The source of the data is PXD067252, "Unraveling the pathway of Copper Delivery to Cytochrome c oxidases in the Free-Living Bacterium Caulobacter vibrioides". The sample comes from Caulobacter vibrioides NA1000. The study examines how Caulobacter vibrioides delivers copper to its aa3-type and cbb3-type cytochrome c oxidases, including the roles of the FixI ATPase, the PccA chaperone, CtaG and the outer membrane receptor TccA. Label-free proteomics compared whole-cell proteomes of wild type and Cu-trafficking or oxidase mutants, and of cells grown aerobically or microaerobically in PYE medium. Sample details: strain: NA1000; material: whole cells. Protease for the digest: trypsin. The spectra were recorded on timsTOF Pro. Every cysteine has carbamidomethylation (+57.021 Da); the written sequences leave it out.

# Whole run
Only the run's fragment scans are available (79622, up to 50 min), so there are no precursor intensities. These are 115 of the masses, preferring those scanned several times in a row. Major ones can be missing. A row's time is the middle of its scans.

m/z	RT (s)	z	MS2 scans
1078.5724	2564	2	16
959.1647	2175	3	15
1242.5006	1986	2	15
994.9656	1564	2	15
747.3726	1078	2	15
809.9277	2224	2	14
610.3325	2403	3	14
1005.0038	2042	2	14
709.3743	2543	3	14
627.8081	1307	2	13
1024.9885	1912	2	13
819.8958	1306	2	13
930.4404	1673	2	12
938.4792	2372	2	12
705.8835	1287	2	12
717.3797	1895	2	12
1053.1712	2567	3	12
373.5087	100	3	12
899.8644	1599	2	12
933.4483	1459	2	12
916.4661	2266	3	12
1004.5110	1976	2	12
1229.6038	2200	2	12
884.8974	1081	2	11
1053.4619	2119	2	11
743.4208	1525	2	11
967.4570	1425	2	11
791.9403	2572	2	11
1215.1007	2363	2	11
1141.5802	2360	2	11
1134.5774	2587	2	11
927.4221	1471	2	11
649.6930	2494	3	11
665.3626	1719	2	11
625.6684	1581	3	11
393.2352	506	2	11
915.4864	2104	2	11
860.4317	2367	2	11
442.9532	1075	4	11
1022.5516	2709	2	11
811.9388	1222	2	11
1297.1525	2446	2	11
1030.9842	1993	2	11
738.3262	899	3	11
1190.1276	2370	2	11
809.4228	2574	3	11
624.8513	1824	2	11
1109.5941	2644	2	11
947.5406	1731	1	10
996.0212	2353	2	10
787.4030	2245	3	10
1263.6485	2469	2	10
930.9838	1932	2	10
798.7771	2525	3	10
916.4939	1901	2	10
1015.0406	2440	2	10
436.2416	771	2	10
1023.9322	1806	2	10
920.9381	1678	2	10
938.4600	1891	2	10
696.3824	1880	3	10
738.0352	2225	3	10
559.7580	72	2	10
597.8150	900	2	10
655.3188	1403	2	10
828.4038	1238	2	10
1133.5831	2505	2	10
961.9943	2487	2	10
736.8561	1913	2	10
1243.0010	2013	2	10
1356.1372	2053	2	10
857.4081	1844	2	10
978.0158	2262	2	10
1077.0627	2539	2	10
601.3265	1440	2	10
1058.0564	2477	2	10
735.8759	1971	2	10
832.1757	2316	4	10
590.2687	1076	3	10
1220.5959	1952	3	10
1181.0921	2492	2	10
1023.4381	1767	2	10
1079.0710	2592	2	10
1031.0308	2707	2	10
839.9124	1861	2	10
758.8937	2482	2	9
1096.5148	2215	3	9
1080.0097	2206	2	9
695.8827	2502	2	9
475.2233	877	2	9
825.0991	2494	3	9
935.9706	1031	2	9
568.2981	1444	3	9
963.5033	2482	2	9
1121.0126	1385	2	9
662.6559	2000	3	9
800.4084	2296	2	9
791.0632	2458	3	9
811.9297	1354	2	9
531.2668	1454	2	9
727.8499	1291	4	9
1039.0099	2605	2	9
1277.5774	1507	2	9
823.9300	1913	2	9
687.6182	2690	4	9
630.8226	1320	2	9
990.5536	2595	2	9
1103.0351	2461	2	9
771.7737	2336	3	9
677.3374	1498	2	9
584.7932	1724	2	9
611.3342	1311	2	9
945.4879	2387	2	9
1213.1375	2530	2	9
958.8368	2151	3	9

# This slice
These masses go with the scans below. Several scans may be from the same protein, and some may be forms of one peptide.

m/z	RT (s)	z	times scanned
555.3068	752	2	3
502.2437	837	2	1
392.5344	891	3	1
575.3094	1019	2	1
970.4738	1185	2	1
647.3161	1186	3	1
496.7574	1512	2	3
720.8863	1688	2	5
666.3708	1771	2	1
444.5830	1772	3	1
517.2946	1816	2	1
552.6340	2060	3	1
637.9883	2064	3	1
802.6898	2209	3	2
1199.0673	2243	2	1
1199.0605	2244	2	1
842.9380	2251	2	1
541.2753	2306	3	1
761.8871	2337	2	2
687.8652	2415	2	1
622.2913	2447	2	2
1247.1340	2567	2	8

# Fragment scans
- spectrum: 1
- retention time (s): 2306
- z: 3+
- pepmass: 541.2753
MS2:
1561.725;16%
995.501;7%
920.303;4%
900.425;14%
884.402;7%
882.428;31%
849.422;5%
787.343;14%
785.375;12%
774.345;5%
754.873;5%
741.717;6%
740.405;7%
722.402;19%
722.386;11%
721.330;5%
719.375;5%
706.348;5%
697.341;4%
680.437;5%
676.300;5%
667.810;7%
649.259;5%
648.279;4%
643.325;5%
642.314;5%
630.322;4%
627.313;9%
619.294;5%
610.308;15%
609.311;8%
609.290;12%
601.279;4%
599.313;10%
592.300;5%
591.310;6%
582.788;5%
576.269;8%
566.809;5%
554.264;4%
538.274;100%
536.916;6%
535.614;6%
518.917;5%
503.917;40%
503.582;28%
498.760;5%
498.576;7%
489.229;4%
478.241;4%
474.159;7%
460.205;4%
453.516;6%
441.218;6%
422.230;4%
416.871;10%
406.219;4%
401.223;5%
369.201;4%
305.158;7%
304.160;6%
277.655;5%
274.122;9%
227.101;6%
Best hit: LPETWLCLAPHER
Estimated probability: 99%
Source protein: protein O-GlcNAc transferase (CCNA_00118, A0A0H3C4I9)
Peak annotations: {"y2": 304.160, "y3": 441.218, "y4": 538.274, "y5": 609.311, "y5^2+": 305.158, "y6": 722.402, "y7": 882.428, "y8": 995.501, "y11^2+": 706.348, "y12^2+": 754.873, "y12^3+": 503.582, "b5": 627.313, "b6": 740.405, "b7": 900.425, "y5-H2O": 591.310, "y9-NH3^2+": 582.788, "y11-H2O^2+": 697.341, "b6-H2O": 722.386, "internal PE": 227.101, "internal LC": 274.122, "internal WLC": 460.205, "internal PETWLC": 787.343, "y12^3+ M+1": 503.917}

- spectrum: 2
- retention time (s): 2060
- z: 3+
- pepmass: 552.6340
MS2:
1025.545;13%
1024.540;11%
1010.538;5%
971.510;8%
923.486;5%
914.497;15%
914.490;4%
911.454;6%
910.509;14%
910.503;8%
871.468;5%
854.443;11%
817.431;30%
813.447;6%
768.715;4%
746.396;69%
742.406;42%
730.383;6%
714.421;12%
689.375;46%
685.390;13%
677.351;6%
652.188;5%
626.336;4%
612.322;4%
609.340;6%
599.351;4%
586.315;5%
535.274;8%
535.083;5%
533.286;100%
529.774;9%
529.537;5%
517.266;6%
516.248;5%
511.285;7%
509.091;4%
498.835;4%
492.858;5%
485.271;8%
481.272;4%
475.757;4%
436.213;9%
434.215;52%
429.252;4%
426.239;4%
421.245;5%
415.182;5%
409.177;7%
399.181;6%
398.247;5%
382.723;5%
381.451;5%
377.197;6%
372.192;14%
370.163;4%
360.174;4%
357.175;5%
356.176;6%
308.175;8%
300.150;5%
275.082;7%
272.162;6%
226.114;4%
Best hit: GKDAILSGPAGGVVGMAR
Estimated probability: 99%
Source protein: N-methylhydantoinase HyuB (CCNA_02454, A0A0H3C9T9)
Peak annotations: {"y3": 377.197, "y4": 434.215, "y5": 533.286, "y7": 689.375, "y8": 746.396, "y9": 817.431, "y10": 914.490, "y11": 971.510, "y12^2+": 529.774, "y13^2+": 586.315, "b4": 372.192, "b5": 485.271, "b7": 685.390, "b8": 742.406, "b10": 910.503, "b12": 1024.540, "y3-NH3": 360.174, "b11-NH3^2+": 475.757, "b12 M+1": 1025.545}

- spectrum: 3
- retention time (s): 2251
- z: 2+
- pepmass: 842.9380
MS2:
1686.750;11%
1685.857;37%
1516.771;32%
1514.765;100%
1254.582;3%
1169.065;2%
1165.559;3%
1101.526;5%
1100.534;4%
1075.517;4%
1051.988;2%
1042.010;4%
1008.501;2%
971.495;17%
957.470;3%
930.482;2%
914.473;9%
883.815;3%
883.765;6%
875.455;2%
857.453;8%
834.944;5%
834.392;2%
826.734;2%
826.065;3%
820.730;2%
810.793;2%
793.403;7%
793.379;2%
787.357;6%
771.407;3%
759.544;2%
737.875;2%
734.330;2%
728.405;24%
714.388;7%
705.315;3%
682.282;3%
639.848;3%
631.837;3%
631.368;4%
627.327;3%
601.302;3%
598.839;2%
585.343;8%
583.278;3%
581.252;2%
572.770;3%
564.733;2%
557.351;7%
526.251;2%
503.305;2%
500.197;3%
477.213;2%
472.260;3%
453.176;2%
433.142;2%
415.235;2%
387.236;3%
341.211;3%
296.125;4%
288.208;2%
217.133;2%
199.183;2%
Best hit: VAPFGLEGGEPGALGSAR
Estimated probability: 99%
Source protein: N-methylhydantoinase HyuB (CCNA_02454, A0A0H3C9T9)
Peak annotations: {"y8": 728.405, "y9": 857.453, "y10": 914.473, "y11": 971.495, "y12": 1100.534, "y16": 1514.765, "y17^2+": 793.403, "b4": 415.235, "b5": 472.260, "b6": 585.343, "b7": 714.388, "b8": 771.407, "b10": 957.470, "a6": 557.351, "internal PFGLEG": 601.302}

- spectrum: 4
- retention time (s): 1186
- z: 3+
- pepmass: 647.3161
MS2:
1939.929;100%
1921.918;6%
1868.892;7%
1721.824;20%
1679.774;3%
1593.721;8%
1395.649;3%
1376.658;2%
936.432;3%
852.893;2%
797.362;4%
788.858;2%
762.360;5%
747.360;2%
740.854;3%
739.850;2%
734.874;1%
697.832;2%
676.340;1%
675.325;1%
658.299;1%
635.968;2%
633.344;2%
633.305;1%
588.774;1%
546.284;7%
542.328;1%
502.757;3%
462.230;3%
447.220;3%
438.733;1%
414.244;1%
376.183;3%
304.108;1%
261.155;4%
Best hit: AFKDGLKDESSSEVADNK
Estimated probability: 98%
Source protein: Sec-independent protein translocase protein TatA (tatA, B8GX57)
Peak annotations: {"y2": 261.155, "y3": 376.183, "y4": 447.220, "y5": 546.284, "y6": 675.325, "y7": 762.360, "y9": 936.432, "y14^2+": 739.850, "y15": 1593.721, "y15^2+": 797.362, "y16": 1721.824, "y17": 1868.892, "b4": 462.230, "b9^2+": 502.757, "b12^2+": 633.305, "b13^2+": 697.832, "b14^2+": 747.360, "b16": 1679.774, "y6-NH3": 658.299, "y15-NH3^2+": 788.858, "y16-NH3^2+": 852.893, "precursor": 1939.929}

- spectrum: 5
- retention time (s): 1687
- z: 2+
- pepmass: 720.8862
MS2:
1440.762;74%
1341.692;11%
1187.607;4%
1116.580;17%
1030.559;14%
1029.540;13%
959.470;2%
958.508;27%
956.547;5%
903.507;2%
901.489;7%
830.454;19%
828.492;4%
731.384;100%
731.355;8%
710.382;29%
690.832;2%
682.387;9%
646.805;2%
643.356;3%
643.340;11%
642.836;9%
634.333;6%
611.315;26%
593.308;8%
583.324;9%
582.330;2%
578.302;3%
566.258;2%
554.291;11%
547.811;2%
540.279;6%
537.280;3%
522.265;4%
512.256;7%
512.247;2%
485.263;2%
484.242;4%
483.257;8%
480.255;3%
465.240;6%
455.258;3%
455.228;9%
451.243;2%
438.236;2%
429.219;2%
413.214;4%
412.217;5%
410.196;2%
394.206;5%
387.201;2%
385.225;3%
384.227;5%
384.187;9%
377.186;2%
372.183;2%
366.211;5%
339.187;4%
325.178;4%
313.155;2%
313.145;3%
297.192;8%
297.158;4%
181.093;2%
Best hit: VGPASAGAVPGPAAYR
Estimated probability: 99%
Source protein: N-methylhydantoinase HyuB (CCNA_02454, A0A0H3C9T9)
Peak annotations: {"y4": 480.255, "y6": 634.333, "y7": 731.384, "y8": 830.454, "y9": 901.489, "y9^2+": 451.243, "y10": 958.508, "y11": 1029.540, "y12": 1116.580, "y13": 1187.607, "y14^2+": 642.836, "y15": 1341.692, "b5": 412.217, "b6": 483.257, "b7": 540.279, "b8": 611.315, "b9": 710.382, "b5-H2O": 394.206, "b6-H2O": 465.240, "b7-H2O": 522.265, "b8-H2O": 593.308, "a5": 384.227, "a6": 455.258, "a8": 583.324, "a9": 682.387, "precursor": 1440.762, "internal GPAA": 297.158, "internal PASAG": 384.187, "internal PASAGA": 455.228, "y14^2+ M+1": 643.340}

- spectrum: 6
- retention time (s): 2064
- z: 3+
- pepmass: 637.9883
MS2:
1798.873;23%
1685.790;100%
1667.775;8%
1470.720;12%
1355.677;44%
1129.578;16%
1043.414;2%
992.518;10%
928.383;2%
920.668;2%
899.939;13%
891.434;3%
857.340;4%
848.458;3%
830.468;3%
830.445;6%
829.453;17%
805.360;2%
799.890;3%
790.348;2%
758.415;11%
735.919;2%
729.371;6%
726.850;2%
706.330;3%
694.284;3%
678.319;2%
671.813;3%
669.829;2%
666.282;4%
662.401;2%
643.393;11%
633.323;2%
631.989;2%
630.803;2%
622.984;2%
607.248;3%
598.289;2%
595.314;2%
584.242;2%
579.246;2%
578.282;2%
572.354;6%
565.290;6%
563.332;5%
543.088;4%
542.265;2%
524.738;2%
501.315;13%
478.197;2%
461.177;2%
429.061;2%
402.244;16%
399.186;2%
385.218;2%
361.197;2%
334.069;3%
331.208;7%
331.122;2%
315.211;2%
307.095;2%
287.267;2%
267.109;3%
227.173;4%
Best hit: LLSENPEHYADAAVAGVR
Estimated probability: 99%
Source protein: N-methylhydantoinase HyuB (CCNA_02454, A0A0H3C9T9)
Peak annotations: {"y3": 331.208, "y4": 402.244, "y5": 501.315, "y6": 572.354, "y7": 643.393, "y8": 758.415, "y9": 829.453, "y10": 992.518, "y11": 1129.578, "y11^2+": 565.290, "y13": 1355.677, "y15^2+": 799.890, "y16": 1685.790, "y17": 1798.873, "y17^2+": 899.939, "b2": 227.173, "b9^2+": 542.265, "b13^2+": 706.330, "y4-NH3": 385.218, "y13-NH3^2+": 669.829, "y14-NH3^2+": 726.850, "y16-H2O": 1667.775, "y17-NH3^2+": 891.434, "precursor-H2O^3+": 631.989, "internal EH": 267.109}

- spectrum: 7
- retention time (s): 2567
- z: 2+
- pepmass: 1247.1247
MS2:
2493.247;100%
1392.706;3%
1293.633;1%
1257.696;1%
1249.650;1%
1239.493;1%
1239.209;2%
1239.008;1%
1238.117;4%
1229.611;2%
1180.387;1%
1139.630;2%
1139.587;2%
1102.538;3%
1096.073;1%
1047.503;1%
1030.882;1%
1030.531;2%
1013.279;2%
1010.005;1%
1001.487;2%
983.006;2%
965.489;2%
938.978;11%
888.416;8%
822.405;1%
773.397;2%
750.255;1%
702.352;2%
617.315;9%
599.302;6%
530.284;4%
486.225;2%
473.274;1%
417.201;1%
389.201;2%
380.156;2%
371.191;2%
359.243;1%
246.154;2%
Best hit: not identified

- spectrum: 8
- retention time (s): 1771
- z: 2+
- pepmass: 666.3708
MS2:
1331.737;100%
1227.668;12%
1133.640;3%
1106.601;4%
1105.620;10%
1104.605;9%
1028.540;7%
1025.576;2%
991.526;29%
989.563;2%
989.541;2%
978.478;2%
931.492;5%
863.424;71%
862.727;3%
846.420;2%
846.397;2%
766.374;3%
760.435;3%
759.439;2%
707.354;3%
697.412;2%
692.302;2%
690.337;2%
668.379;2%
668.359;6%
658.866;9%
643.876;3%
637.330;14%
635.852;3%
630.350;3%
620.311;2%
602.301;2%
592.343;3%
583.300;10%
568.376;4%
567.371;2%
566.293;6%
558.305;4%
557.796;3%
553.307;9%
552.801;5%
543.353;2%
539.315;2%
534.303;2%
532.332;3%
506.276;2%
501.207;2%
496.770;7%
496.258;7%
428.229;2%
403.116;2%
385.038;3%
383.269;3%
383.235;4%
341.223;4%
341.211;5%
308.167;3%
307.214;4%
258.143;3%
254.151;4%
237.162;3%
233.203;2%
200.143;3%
Best hit: NIIKPEALYDR
Estimated probability: 99%
Source protein: N-methylhydantoinase HyuB (CCNA_02454, A0A0H3C9T9)
Peak annotations: {"y4": 566.293, "y5": 637.330, "y6": 766.374, "y7": 863.424, "y8": 991.526, "y8^2+": 496.258, "y9": 1104.605, "y9^2+": 552.801, "b3": 341.223, "y5-NH3": 620.311, "y7-NH3": 846.397, "b9-NH3": 1025.576, "precursor": 1331.737}

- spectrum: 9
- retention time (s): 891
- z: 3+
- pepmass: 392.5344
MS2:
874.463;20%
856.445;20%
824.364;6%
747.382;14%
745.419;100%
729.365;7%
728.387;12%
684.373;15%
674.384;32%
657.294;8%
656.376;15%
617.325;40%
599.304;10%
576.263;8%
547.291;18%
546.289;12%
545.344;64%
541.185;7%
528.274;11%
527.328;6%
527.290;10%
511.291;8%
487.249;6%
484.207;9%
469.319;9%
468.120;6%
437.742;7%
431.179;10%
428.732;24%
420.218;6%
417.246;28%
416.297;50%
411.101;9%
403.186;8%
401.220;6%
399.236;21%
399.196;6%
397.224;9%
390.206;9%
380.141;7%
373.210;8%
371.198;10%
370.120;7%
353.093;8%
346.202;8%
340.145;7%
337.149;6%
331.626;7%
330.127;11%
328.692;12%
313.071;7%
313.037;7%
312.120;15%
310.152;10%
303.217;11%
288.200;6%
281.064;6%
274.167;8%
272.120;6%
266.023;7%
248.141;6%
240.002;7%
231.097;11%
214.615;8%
Best hit: TEAEAEELRK
Estimated probability: 99%
Source protein: Sec-independent protein translocase protein TatA (tatA, B8GX57)
Peak annotations: {"y2": 303.217, "y3": 416.297, "y4": 545.344, "y5": 674.384, "y6": 745.419, "y6^2+": 373.210, "y7": 874.463, "y7^2+": 437.742, "b2": 231.097, "b4": 431.179, "y4-H2O": 527.328, "y5-H2O": 656.376, "y5-H2O^2+": 328.692, "y6-NH3": 728.387, "y7-H2O": 856.445, "y7-H2O^2+": 428.732, "b5-H2O": 484.207, "a4": 403.186, "internal ELR": 399.236, "internal EELR": 528.274}

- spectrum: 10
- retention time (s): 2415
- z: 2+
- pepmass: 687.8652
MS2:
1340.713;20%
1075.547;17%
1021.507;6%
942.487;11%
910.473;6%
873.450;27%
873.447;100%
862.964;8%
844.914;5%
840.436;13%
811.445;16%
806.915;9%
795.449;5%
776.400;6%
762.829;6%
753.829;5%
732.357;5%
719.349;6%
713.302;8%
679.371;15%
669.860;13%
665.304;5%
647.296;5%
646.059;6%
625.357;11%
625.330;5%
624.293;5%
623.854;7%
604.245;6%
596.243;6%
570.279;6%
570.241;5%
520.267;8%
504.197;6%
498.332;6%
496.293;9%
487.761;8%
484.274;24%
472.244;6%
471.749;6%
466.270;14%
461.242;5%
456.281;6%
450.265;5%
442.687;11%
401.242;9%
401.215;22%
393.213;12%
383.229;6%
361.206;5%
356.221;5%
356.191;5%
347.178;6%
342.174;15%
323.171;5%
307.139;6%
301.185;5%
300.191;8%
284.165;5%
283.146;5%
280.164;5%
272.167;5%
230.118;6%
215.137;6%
Best hit: SVLTTPLFDPER
Estimated probability: 90%
Source protein: protein O-GlcNAc transferase (CCNA_00118, A0A0H3C4I9)
Peak annotations: {"y3": 401.215, "y6": 776.400, "y7": 873.447, "y9": 1075.547, "b3": 300.191, "b4": 401.242, "b4-H2O": 383.229, "b5-H2O": 484.274}

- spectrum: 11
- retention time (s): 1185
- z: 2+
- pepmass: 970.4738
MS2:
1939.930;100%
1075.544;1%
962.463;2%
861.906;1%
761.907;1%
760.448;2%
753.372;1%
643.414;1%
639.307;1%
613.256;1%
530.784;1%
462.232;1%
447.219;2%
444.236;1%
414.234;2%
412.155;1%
Best hit: AFKDGLKDESSSEVADNK
Estimated probability: 60%
Source protein: Sec-independent protein translocase protein TatA (tatA, B8GX57), if the peptide is right
Peak annotations: {"y4": 447.219, "b4": 462.232, "b7": 760.448, "precursor": 1939.930}

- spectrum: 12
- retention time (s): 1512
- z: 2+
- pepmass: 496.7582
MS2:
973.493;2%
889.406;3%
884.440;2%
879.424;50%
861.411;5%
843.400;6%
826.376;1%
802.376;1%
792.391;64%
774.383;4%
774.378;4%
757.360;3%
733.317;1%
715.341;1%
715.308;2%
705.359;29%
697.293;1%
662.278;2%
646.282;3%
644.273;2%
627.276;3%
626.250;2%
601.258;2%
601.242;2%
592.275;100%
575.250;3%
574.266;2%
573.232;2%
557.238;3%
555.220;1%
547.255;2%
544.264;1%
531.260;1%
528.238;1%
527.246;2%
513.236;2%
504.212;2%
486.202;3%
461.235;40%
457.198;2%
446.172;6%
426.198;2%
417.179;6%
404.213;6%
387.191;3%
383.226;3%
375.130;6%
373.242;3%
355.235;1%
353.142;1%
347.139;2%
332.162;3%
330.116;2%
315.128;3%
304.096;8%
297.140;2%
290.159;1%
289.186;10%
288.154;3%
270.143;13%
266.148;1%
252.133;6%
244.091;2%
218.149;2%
Best hit: LSSIMGDAAK
Estimated probability: 99%
Source protein: Sec-independent protein translocase protein TatA (tatA, B8GX57)
Peak annotations: {"y2": 218.149, "y3": 289.186, "y4": 404.213, "y5": 461.235, "y6": 592.275, "y7": 705.359, "y8": 792.391, "y9": 879.424, "b3": 288.154, "y6-H2O": 574.266, "y6-NH3": 575.250, "y8-H2O": 774.383, "y9-H2O": 861.411, "b3-H2O": 270.143, "b4-H2O": 383.226, "b8-H2O": 757.360, "internal GDA": 244.091, "internal MGD": 304.096, "internal GDAA": 315.128, "internal SIM": 332.162, "internal MGDA": 375.130, "internal IMGD": 417.179}

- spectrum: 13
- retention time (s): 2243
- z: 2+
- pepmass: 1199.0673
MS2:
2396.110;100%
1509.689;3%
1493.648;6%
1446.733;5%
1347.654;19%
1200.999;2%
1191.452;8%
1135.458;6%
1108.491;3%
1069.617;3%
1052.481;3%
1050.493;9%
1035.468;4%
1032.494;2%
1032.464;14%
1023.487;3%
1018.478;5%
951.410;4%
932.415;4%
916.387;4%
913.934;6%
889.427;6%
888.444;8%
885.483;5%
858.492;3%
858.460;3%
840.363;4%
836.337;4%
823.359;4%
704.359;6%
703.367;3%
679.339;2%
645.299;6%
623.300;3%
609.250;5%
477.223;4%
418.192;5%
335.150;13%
Best hit: VDFTGTSDQVPTNFNAPASICR
Estimated probability: 90%
Source protein: N-methylhydantoinase HyuB (CCNA_02454, A0A0H3C9T9)
Peak annotations: {"y2": 335.150, "y6": 703.367, "y8": 888.444, "y12": 1347.654, "y13": 1446.733, "y19^2+": 1018.478, "b8": 823.359, "b9": 951.410, "b10": 1050.493, "b14": 1509.689, "b10-H2O": 1032.464, "internal PTNFNA": 645.299}

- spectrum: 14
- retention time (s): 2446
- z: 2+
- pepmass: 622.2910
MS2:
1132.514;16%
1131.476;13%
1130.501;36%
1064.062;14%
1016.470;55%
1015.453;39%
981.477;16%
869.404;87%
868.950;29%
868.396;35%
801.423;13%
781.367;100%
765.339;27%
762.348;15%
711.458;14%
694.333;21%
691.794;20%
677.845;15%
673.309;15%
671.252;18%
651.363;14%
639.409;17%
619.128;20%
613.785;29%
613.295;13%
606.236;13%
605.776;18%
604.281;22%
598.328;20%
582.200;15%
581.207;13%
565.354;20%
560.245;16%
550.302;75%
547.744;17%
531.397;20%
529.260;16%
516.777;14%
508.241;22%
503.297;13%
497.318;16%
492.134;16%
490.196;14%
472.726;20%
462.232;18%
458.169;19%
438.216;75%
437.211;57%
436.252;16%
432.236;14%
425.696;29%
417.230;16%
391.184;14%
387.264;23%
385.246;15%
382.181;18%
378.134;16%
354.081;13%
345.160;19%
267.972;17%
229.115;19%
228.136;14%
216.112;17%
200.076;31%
Best hit: LDFSCALFDR
Estimated probability: 99%
Source protein: N-methylhydantoinase HyuB (CCNA_02454, A0A0H3C9T9)
Peak annotations: {"y3": 437.211, "y4": 550.302, "y6": 781.367, "y6^2+": 391.184, "y7": 868.396, "y8": 1015.453, "y8^2+": 508.241, "y9": 1130.501, "b2": 229.115, "y6-H2O^2+": 382.181, "y7-H2O^2+": 425.696, "precursor-H2O^2+": 613.295, "precursor-NH3^2+": 613.785, "internal CAL": 345.160}

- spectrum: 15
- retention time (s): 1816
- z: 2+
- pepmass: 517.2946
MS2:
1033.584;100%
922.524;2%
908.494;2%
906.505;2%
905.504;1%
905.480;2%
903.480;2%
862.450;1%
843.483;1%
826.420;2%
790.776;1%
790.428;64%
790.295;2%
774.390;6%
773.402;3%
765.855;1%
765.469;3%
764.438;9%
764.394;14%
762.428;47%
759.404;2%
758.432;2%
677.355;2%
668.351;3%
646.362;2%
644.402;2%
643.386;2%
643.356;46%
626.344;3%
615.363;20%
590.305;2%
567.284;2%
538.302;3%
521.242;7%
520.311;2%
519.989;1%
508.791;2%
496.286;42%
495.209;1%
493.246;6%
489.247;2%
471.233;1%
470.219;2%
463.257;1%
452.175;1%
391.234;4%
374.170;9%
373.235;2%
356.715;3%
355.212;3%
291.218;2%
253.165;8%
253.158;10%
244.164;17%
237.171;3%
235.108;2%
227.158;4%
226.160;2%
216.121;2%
Best hit: LRPEFFPK
Estimated probability: 99%
Source protein: N-methylhydantoinase HyuB (CCNA_02454, A0A0H3C9T9)
Peak annotations: {"y2": 244.164, "y3": 391.234, "y4": 538.302, "y6": 764.394, "b4": 496.286, "b5": 643.356, "b6": 790.428, "y7-NH3": 903.480, "b2-NH3": 253.165, "b6-NH3": 773.402, "a5": 615.363, "a6": 762.428, "precursor-NH3^2+": 508.791, "precursor": 1033.584, "internal PEF": 374.170, "internal PEFF": 521.242}

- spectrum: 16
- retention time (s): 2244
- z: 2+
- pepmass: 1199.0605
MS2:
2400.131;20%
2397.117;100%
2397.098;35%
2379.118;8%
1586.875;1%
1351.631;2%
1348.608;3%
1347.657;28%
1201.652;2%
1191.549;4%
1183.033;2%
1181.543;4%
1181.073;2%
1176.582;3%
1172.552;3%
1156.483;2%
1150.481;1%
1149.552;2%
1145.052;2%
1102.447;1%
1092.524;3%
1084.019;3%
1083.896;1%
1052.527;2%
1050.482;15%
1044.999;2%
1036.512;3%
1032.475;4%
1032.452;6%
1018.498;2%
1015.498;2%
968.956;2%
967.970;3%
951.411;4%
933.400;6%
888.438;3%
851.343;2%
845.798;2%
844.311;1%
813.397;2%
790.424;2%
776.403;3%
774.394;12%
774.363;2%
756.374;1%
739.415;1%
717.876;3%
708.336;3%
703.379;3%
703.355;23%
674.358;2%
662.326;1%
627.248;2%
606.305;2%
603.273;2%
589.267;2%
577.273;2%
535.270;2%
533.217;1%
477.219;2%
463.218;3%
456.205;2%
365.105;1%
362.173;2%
The same precursor as scan 13 and at about the same time. Recurring here: that scan's b9, b10, y6, y8, y12 and y19^2+.
Best hit: VDFTGTSDQVPTNFNAPASICR
Estimated probability: 90%
Source protein: N-methylhydantoinase HyuB (CCNA_02454, A0A0H3C9T9)
Peak annotations: {"y4": 535.270, "y5": 606.305, "y6": 703.355, "y7": 774.394, "y8": 888.438, "y10": 1149.552, "y12": 1347.657, "y18^2+": 967.970, "y19^2+": 1018.498, "b3": 362.173, "b4": 463.218, "b9": 951.411, "b10": 1050.482, "y7-H2O": 756.374, "b6-H2O": 603.273, "b9-H2O": 933.400, "b10-H2O": 1032.452, "precursor": 2397.117}

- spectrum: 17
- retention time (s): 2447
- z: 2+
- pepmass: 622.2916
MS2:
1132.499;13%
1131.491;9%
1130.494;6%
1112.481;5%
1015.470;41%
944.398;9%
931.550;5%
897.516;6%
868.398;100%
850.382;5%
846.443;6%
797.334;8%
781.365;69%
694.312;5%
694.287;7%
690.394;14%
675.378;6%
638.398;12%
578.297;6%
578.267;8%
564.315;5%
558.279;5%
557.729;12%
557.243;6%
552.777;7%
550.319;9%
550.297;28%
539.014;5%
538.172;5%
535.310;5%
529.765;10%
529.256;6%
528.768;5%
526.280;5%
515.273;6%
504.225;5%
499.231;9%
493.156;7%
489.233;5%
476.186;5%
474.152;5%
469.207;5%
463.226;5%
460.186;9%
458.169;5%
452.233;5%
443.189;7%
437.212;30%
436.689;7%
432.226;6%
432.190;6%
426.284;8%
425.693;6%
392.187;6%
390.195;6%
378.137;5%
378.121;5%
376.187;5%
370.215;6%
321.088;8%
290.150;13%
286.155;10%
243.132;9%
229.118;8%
Same precursor as scan 14 and at about the same time. Shared peaks include that scan's b2, y3, y4, y6, y7, y8 and y9.
Best hit: LDFSCALFDR
Estimated probability: 99%
Source protein: N-methylhydantoinase HyuB (CCNA_02454, A0A0H3C9T9)
Peak annotations: {"y2": 290.150, "y3": 437.212, "y4": 550.297, "y6": 781.365, "y7": 868.398, "y8": 1015.470, "y9": 1130.494, "b2": 229.118, "b3": 376.187, "b6": 694.287, "y7-H2O": 850.382, "y7-H2O^2+": 425.693, "y8-H2O^2+": 499.231, "y9-H2O": 1112.481, "y9-NH3^2+": 557.243, "internal SCAL": 432.190}

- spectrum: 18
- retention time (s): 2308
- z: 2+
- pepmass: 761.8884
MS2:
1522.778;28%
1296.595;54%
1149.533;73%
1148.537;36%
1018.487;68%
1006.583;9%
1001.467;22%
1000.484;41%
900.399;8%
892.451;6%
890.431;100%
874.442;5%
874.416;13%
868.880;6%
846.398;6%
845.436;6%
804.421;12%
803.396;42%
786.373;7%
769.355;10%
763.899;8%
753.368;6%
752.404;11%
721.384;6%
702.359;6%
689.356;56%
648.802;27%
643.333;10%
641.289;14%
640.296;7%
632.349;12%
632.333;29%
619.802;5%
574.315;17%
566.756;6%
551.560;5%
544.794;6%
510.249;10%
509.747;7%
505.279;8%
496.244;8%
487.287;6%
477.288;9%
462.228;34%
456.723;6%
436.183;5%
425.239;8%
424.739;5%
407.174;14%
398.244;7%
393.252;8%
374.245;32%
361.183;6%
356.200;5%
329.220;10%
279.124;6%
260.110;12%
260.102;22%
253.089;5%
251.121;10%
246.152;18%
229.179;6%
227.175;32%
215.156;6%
Best hit: LLFMQSNGGLTDAR
Estimated probability: 99%
Source protein: N-methylhydantoinase HyuB (CCNA_02454, A0A0H3C9T9)
Peak annotations: {"y2": 246.152, "y3": 361.183, "y4": 462.228, "y6": 632.333, "y7": 689.356, "y8": 803.396, "y9": 890.431, "y10": 1018.487, "y10^2+": 509.747, "y11": 1149.533, "y12": 1296.595, "y12^2+": 648.802, "b2": 227.175, "b3": 374.245, "b4": 505.279, "y8-NH3": 786.373, "y10-H2O": 1000.484, "y10-NH3": 1001.467, "y11-NH3^2+": 566.756, "b6-H2O": 702.359, "b8-NH3": 874.416, "a4": 477.288, "precursor-NH3^2+": 753.368, "internal FMQ": 407.174}

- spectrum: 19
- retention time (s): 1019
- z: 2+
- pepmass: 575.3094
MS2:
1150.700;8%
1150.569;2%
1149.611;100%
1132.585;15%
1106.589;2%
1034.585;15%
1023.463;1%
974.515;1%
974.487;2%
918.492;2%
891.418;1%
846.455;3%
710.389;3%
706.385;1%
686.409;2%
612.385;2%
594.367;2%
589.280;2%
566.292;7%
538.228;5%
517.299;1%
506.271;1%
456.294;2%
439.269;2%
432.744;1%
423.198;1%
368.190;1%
Best hit: DVAHDRPALR
Estimated probability: 99%
Source protein: protein O-GlcNAc transferase (CCNA_00118, A0A0H3C4I9)
Peak annotations: {"y4": 456.294, "y5": 612.385, "y7^2+": 432.744, "y9": 1034.585, "b4": 423.198, "b5": 538.228, "y4-NH3": 439.269, "y6-NH3": 710.389, "y8-NH3": 918.492, "precursor": 1149.611}

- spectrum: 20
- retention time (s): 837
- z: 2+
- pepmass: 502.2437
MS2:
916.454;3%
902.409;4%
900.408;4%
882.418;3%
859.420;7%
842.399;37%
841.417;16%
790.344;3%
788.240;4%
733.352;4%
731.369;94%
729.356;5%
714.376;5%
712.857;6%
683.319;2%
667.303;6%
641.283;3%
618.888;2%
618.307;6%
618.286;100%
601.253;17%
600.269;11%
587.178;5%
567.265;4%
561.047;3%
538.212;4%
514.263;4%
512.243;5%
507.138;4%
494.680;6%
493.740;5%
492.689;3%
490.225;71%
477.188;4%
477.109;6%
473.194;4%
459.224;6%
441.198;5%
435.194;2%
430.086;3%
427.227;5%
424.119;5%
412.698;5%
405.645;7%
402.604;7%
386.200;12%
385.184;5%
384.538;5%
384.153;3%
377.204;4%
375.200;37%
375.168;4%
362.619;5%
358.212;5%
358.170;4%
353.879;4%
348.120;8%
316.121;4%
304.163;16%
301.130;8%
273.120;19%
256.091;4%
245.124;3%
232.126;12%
Best hit: SGQLQDAER
Estimated probability: 99%
Source protein: protein O-GlcNAc transferase (CCNA_00118, A0A0H3C4I9)
Peak annotations: {"y2": 304.163, "y3": 375.200, "y4": 490.225, "y5": 618.286, "y6": 731.369, "y7": 859.420, "y8": 916.454, "b3": 273.120, "b4": 386.200, "b5": 514.263, "y3-NH3": 358.170, "y4-NH3": 473.194, "y5-H2O": 600.269, "y5-NH3": 601.253, "y5-NH3^2+": 301.130, "y7-H2O": 841.417, "y7-NH3": 842.399, "b3-NH3": 256.091, "a3": 245.124, "a4": 358.212}

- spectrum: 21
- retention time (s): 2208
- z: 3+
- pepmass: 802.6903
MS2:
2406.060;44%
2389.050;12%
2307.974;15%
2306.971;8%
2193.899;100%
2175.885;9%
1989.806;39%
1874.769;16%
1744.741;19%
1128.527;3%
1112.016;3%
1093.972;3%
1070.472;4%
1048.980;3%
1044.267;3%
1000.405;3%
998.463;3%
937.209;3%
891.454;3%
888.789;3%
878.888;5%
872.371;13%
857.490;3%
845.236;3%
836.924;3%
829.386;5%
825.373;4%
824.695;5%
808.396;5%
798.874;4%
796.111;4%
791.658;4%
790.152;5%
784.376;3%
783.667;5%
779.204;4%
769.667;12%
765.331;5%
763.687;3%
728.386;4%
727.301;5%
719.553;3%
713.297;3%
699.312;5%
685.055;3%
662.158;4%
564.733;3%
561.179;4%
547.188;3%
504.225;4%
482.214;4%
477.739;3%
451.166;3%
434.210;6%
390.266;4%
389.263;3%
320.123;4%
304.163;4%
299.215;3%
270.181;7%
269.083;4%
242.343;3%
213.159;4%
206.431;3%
Best hit: VIGFDMGGTSTDVCHYAGAYER
Estimated probability: 90%
Source protein: N-methylhydantoinase HyuB (CCNA_02454, A0A0H3C9T9)
Peak annotations: {"y2": 304.163, "y7": 829.386, "y16^2+": 872.371, "y17": 1874.769, "y18": 1989.806, "y20": 2193.899, "y21": 2306.971, "y21^3+": 769.667, "b2": 213.159, "b3": 270.181, "y20-H2O": 2175.885, "precursor": 2406.060, "internal GFD": 320.123, "internal GFDM": 451.166, "y21 M+1": 2307.974}

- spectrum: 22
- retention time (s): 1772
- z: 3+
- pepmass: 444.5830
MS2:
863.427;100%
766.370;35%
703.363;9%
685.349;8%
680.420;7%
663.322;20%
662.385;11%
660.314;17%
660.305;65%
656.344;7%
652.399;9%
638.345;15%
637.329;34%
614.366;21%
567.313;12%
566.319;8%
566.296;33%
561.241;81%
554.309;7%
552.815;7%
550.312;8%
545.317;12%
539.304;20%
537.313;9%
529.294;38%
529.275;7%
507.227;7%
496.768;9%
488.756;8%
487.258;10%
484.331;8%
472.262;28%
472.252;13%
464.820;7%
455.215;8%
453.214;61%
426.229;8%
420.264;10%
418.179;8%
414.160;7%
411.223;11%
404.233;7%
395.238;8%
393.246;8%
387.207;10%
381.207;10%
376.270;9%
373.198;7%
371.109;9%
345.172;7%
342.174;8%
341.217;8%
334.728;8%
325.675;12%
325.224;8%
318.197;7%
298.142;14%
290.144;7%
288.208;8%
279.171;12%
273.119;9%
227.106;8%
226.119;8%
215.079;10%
The same neutral mass as scan 8, at another charge and at about the same time. The peaks in common include that scan's b3, y4, y5, y6, y7 and y9^2+.
Best hit: NIIKPEALYDR
Estimated probability: 99%
Source protein: N-methylhydantoinase HyuB (CCNA_02454, A0A0H3C9T9)
Peak annotations: {"y2": 290.144, "y3": 453.214, "y3^2+": 227.106, "y4": 566.296, "y5": 637.329, "y6": 766.370, "y7": 863.427, "y9^2+": 552.815, "b3": 341.217, "y2-NH3": 273.119, "y8-H2O^2+": 487.258, "internal PEAL": 411.223}

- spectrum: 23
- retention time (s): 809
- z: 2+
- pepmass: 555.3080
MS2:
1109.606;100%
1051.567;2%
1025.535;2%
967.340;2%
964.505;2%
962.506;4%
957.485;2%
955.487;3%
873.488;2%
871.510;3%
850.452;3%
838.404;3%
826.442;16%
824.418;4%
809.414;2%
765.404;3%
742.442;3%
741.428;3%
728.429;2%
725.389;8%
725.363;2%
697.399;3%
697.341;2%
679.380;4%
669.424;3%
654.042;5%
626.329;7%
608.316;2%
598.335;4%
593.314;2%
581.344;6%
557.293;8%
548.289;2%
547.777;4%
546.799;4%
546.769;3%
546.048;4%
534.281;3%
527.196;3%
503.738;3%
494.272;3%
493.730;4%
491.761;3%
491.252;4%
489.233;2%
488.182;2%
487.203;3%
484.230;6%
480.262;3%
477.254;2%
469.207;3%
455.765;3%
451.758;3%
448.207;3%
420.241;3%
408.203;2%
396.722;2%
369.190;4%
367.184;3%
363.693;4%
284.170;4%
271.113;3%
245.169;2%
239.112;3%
Best hit: RPDGSLVTHK
Estimated probability: 99%
Source protein: N-methylhydantoinase HyuB (CCNA_02454, A0A0H3C9T9)
Peak annotations: {"y2": 284.170, "y7": 741.428, "y9^2+": 477.254, "b3": 369.190, "b6": 626.329, "b7": 725.389, "b8": 826.442, "b4-H2O": 408.203, "b6-H2O": 608.316, "b8-NH3": 809.414, "a6": 598.335, "a7": 697.399, "precursor-NH3^2+": 546.799, "precursor": 1109.606}

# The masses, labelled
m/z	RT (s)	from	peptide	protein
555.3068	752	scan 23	RPDGSLVTHK	N-methylhydantoinase HyuB (A0A0H3C9T9)
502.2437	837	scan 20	SGQLQDAER	protein O-GlcNAc transferase (A0A0H3C4I9)
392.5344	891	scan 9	TEAEAEELRK	tatA
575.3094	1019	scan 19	DVAHDRPALR	protein O-GlcNAc transferase (A0A0H3C4I9)
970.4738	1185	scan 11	AFKDGLKDESSSEVADNK (uncertain)	tatA, if the peptide is right
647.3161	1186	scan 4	AFKDGLKDESSSEVADNK	tatA
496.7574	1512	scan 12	LSSIMGDAAK	tatA
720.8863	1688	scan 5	VGPASAGAVPGPAAYR	N-methylhydantoinase HyuB (A0A0H3C9T9)
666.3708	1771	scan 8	NIIKPEALYDR	N-methylhydantoinase HyuB (A0A0H3C9T9)
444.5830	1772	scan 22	NIIKPEALYDR	N-methylhydantoinase HyuB (A0A0H3C9T9)
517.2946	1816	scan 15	LRPEFFPK	N-methylhydantoinase HyuB (A0A0H3C9T9)
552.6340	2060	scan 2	GKDAILSGPAGGVVGMAR	N-methylhydantoinase HyuB (A0A0H3C9T9)
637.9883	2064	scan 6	LLSENPEHYADAAVAGVR	N-methylhydantoinase HyuB (A0A0H3C9T9)
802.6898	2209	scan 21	VIGFDMGGTSTDVCHYAGAYER	N-methylhydantoinase HyuB (A0A0H3C9T9)
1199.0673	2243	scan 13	VDFTGTSDQVPTNFNAPASICR	N-methylhydantoinase HyuB (A0A0H3C9T9)
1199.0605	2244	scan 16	VDFTGTSDQVPTNFNAPASICR	N-methylhydantoinase HyuB (A0A0H3C9T9)
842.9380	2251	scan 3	VAPFGLEGGEPGALGSAR	N-methylhydantoinase HyuB (A0A0H3C9T9)
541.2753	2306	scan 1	LPETWLCLAPHER	protein O-GlcNAc transferase (A0A0H3C4I9)
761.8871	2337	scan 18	LLFMQSNGGLTDAR	N-methylhydantoinase HyuB (A0A0H3C9T9)
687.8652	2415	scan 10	SVLTTPLFDPER	protein O-GlcNAc transferase (A0A0H3C4I9)
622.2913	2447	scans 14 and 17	LDFSCALFDR	N-methylhydantoinase HyuB (A0A0H3C9T9)
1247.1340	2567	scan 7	not assigned	-

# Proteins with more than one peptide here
- Scans 1, 10, 19 and 20: 4 peptides of protein O-GlcNAc transferase (CCNA_00118, A0A0H3C4I9). These scans cover residues 18-26, 520-532, 696-705 and 707-718 of its 747 residues.
- Scans 2, 3, 5, 6, 8, 13, 14, 15, 16, 17, 18, 21, 22 and 23: 11 peptides of N-methylhydantoinase HyuB (CCNA_02454, A0A0H3C9T9). These scans cover residues 23-50, 107-117, 230-243, 247-264, 274-295, 333-348, 365-372, 718-727, 947-968 and 1137-1154 of its 1192 residues.
- Scans 4, 9 and 12: 3 peptides of Sec-independent protein translocase protein TatA (tatA, B8GX57). These scans cover residues 26-35, 39-56 and 64-73 of its 74 residues. Scan 11 may belong here too.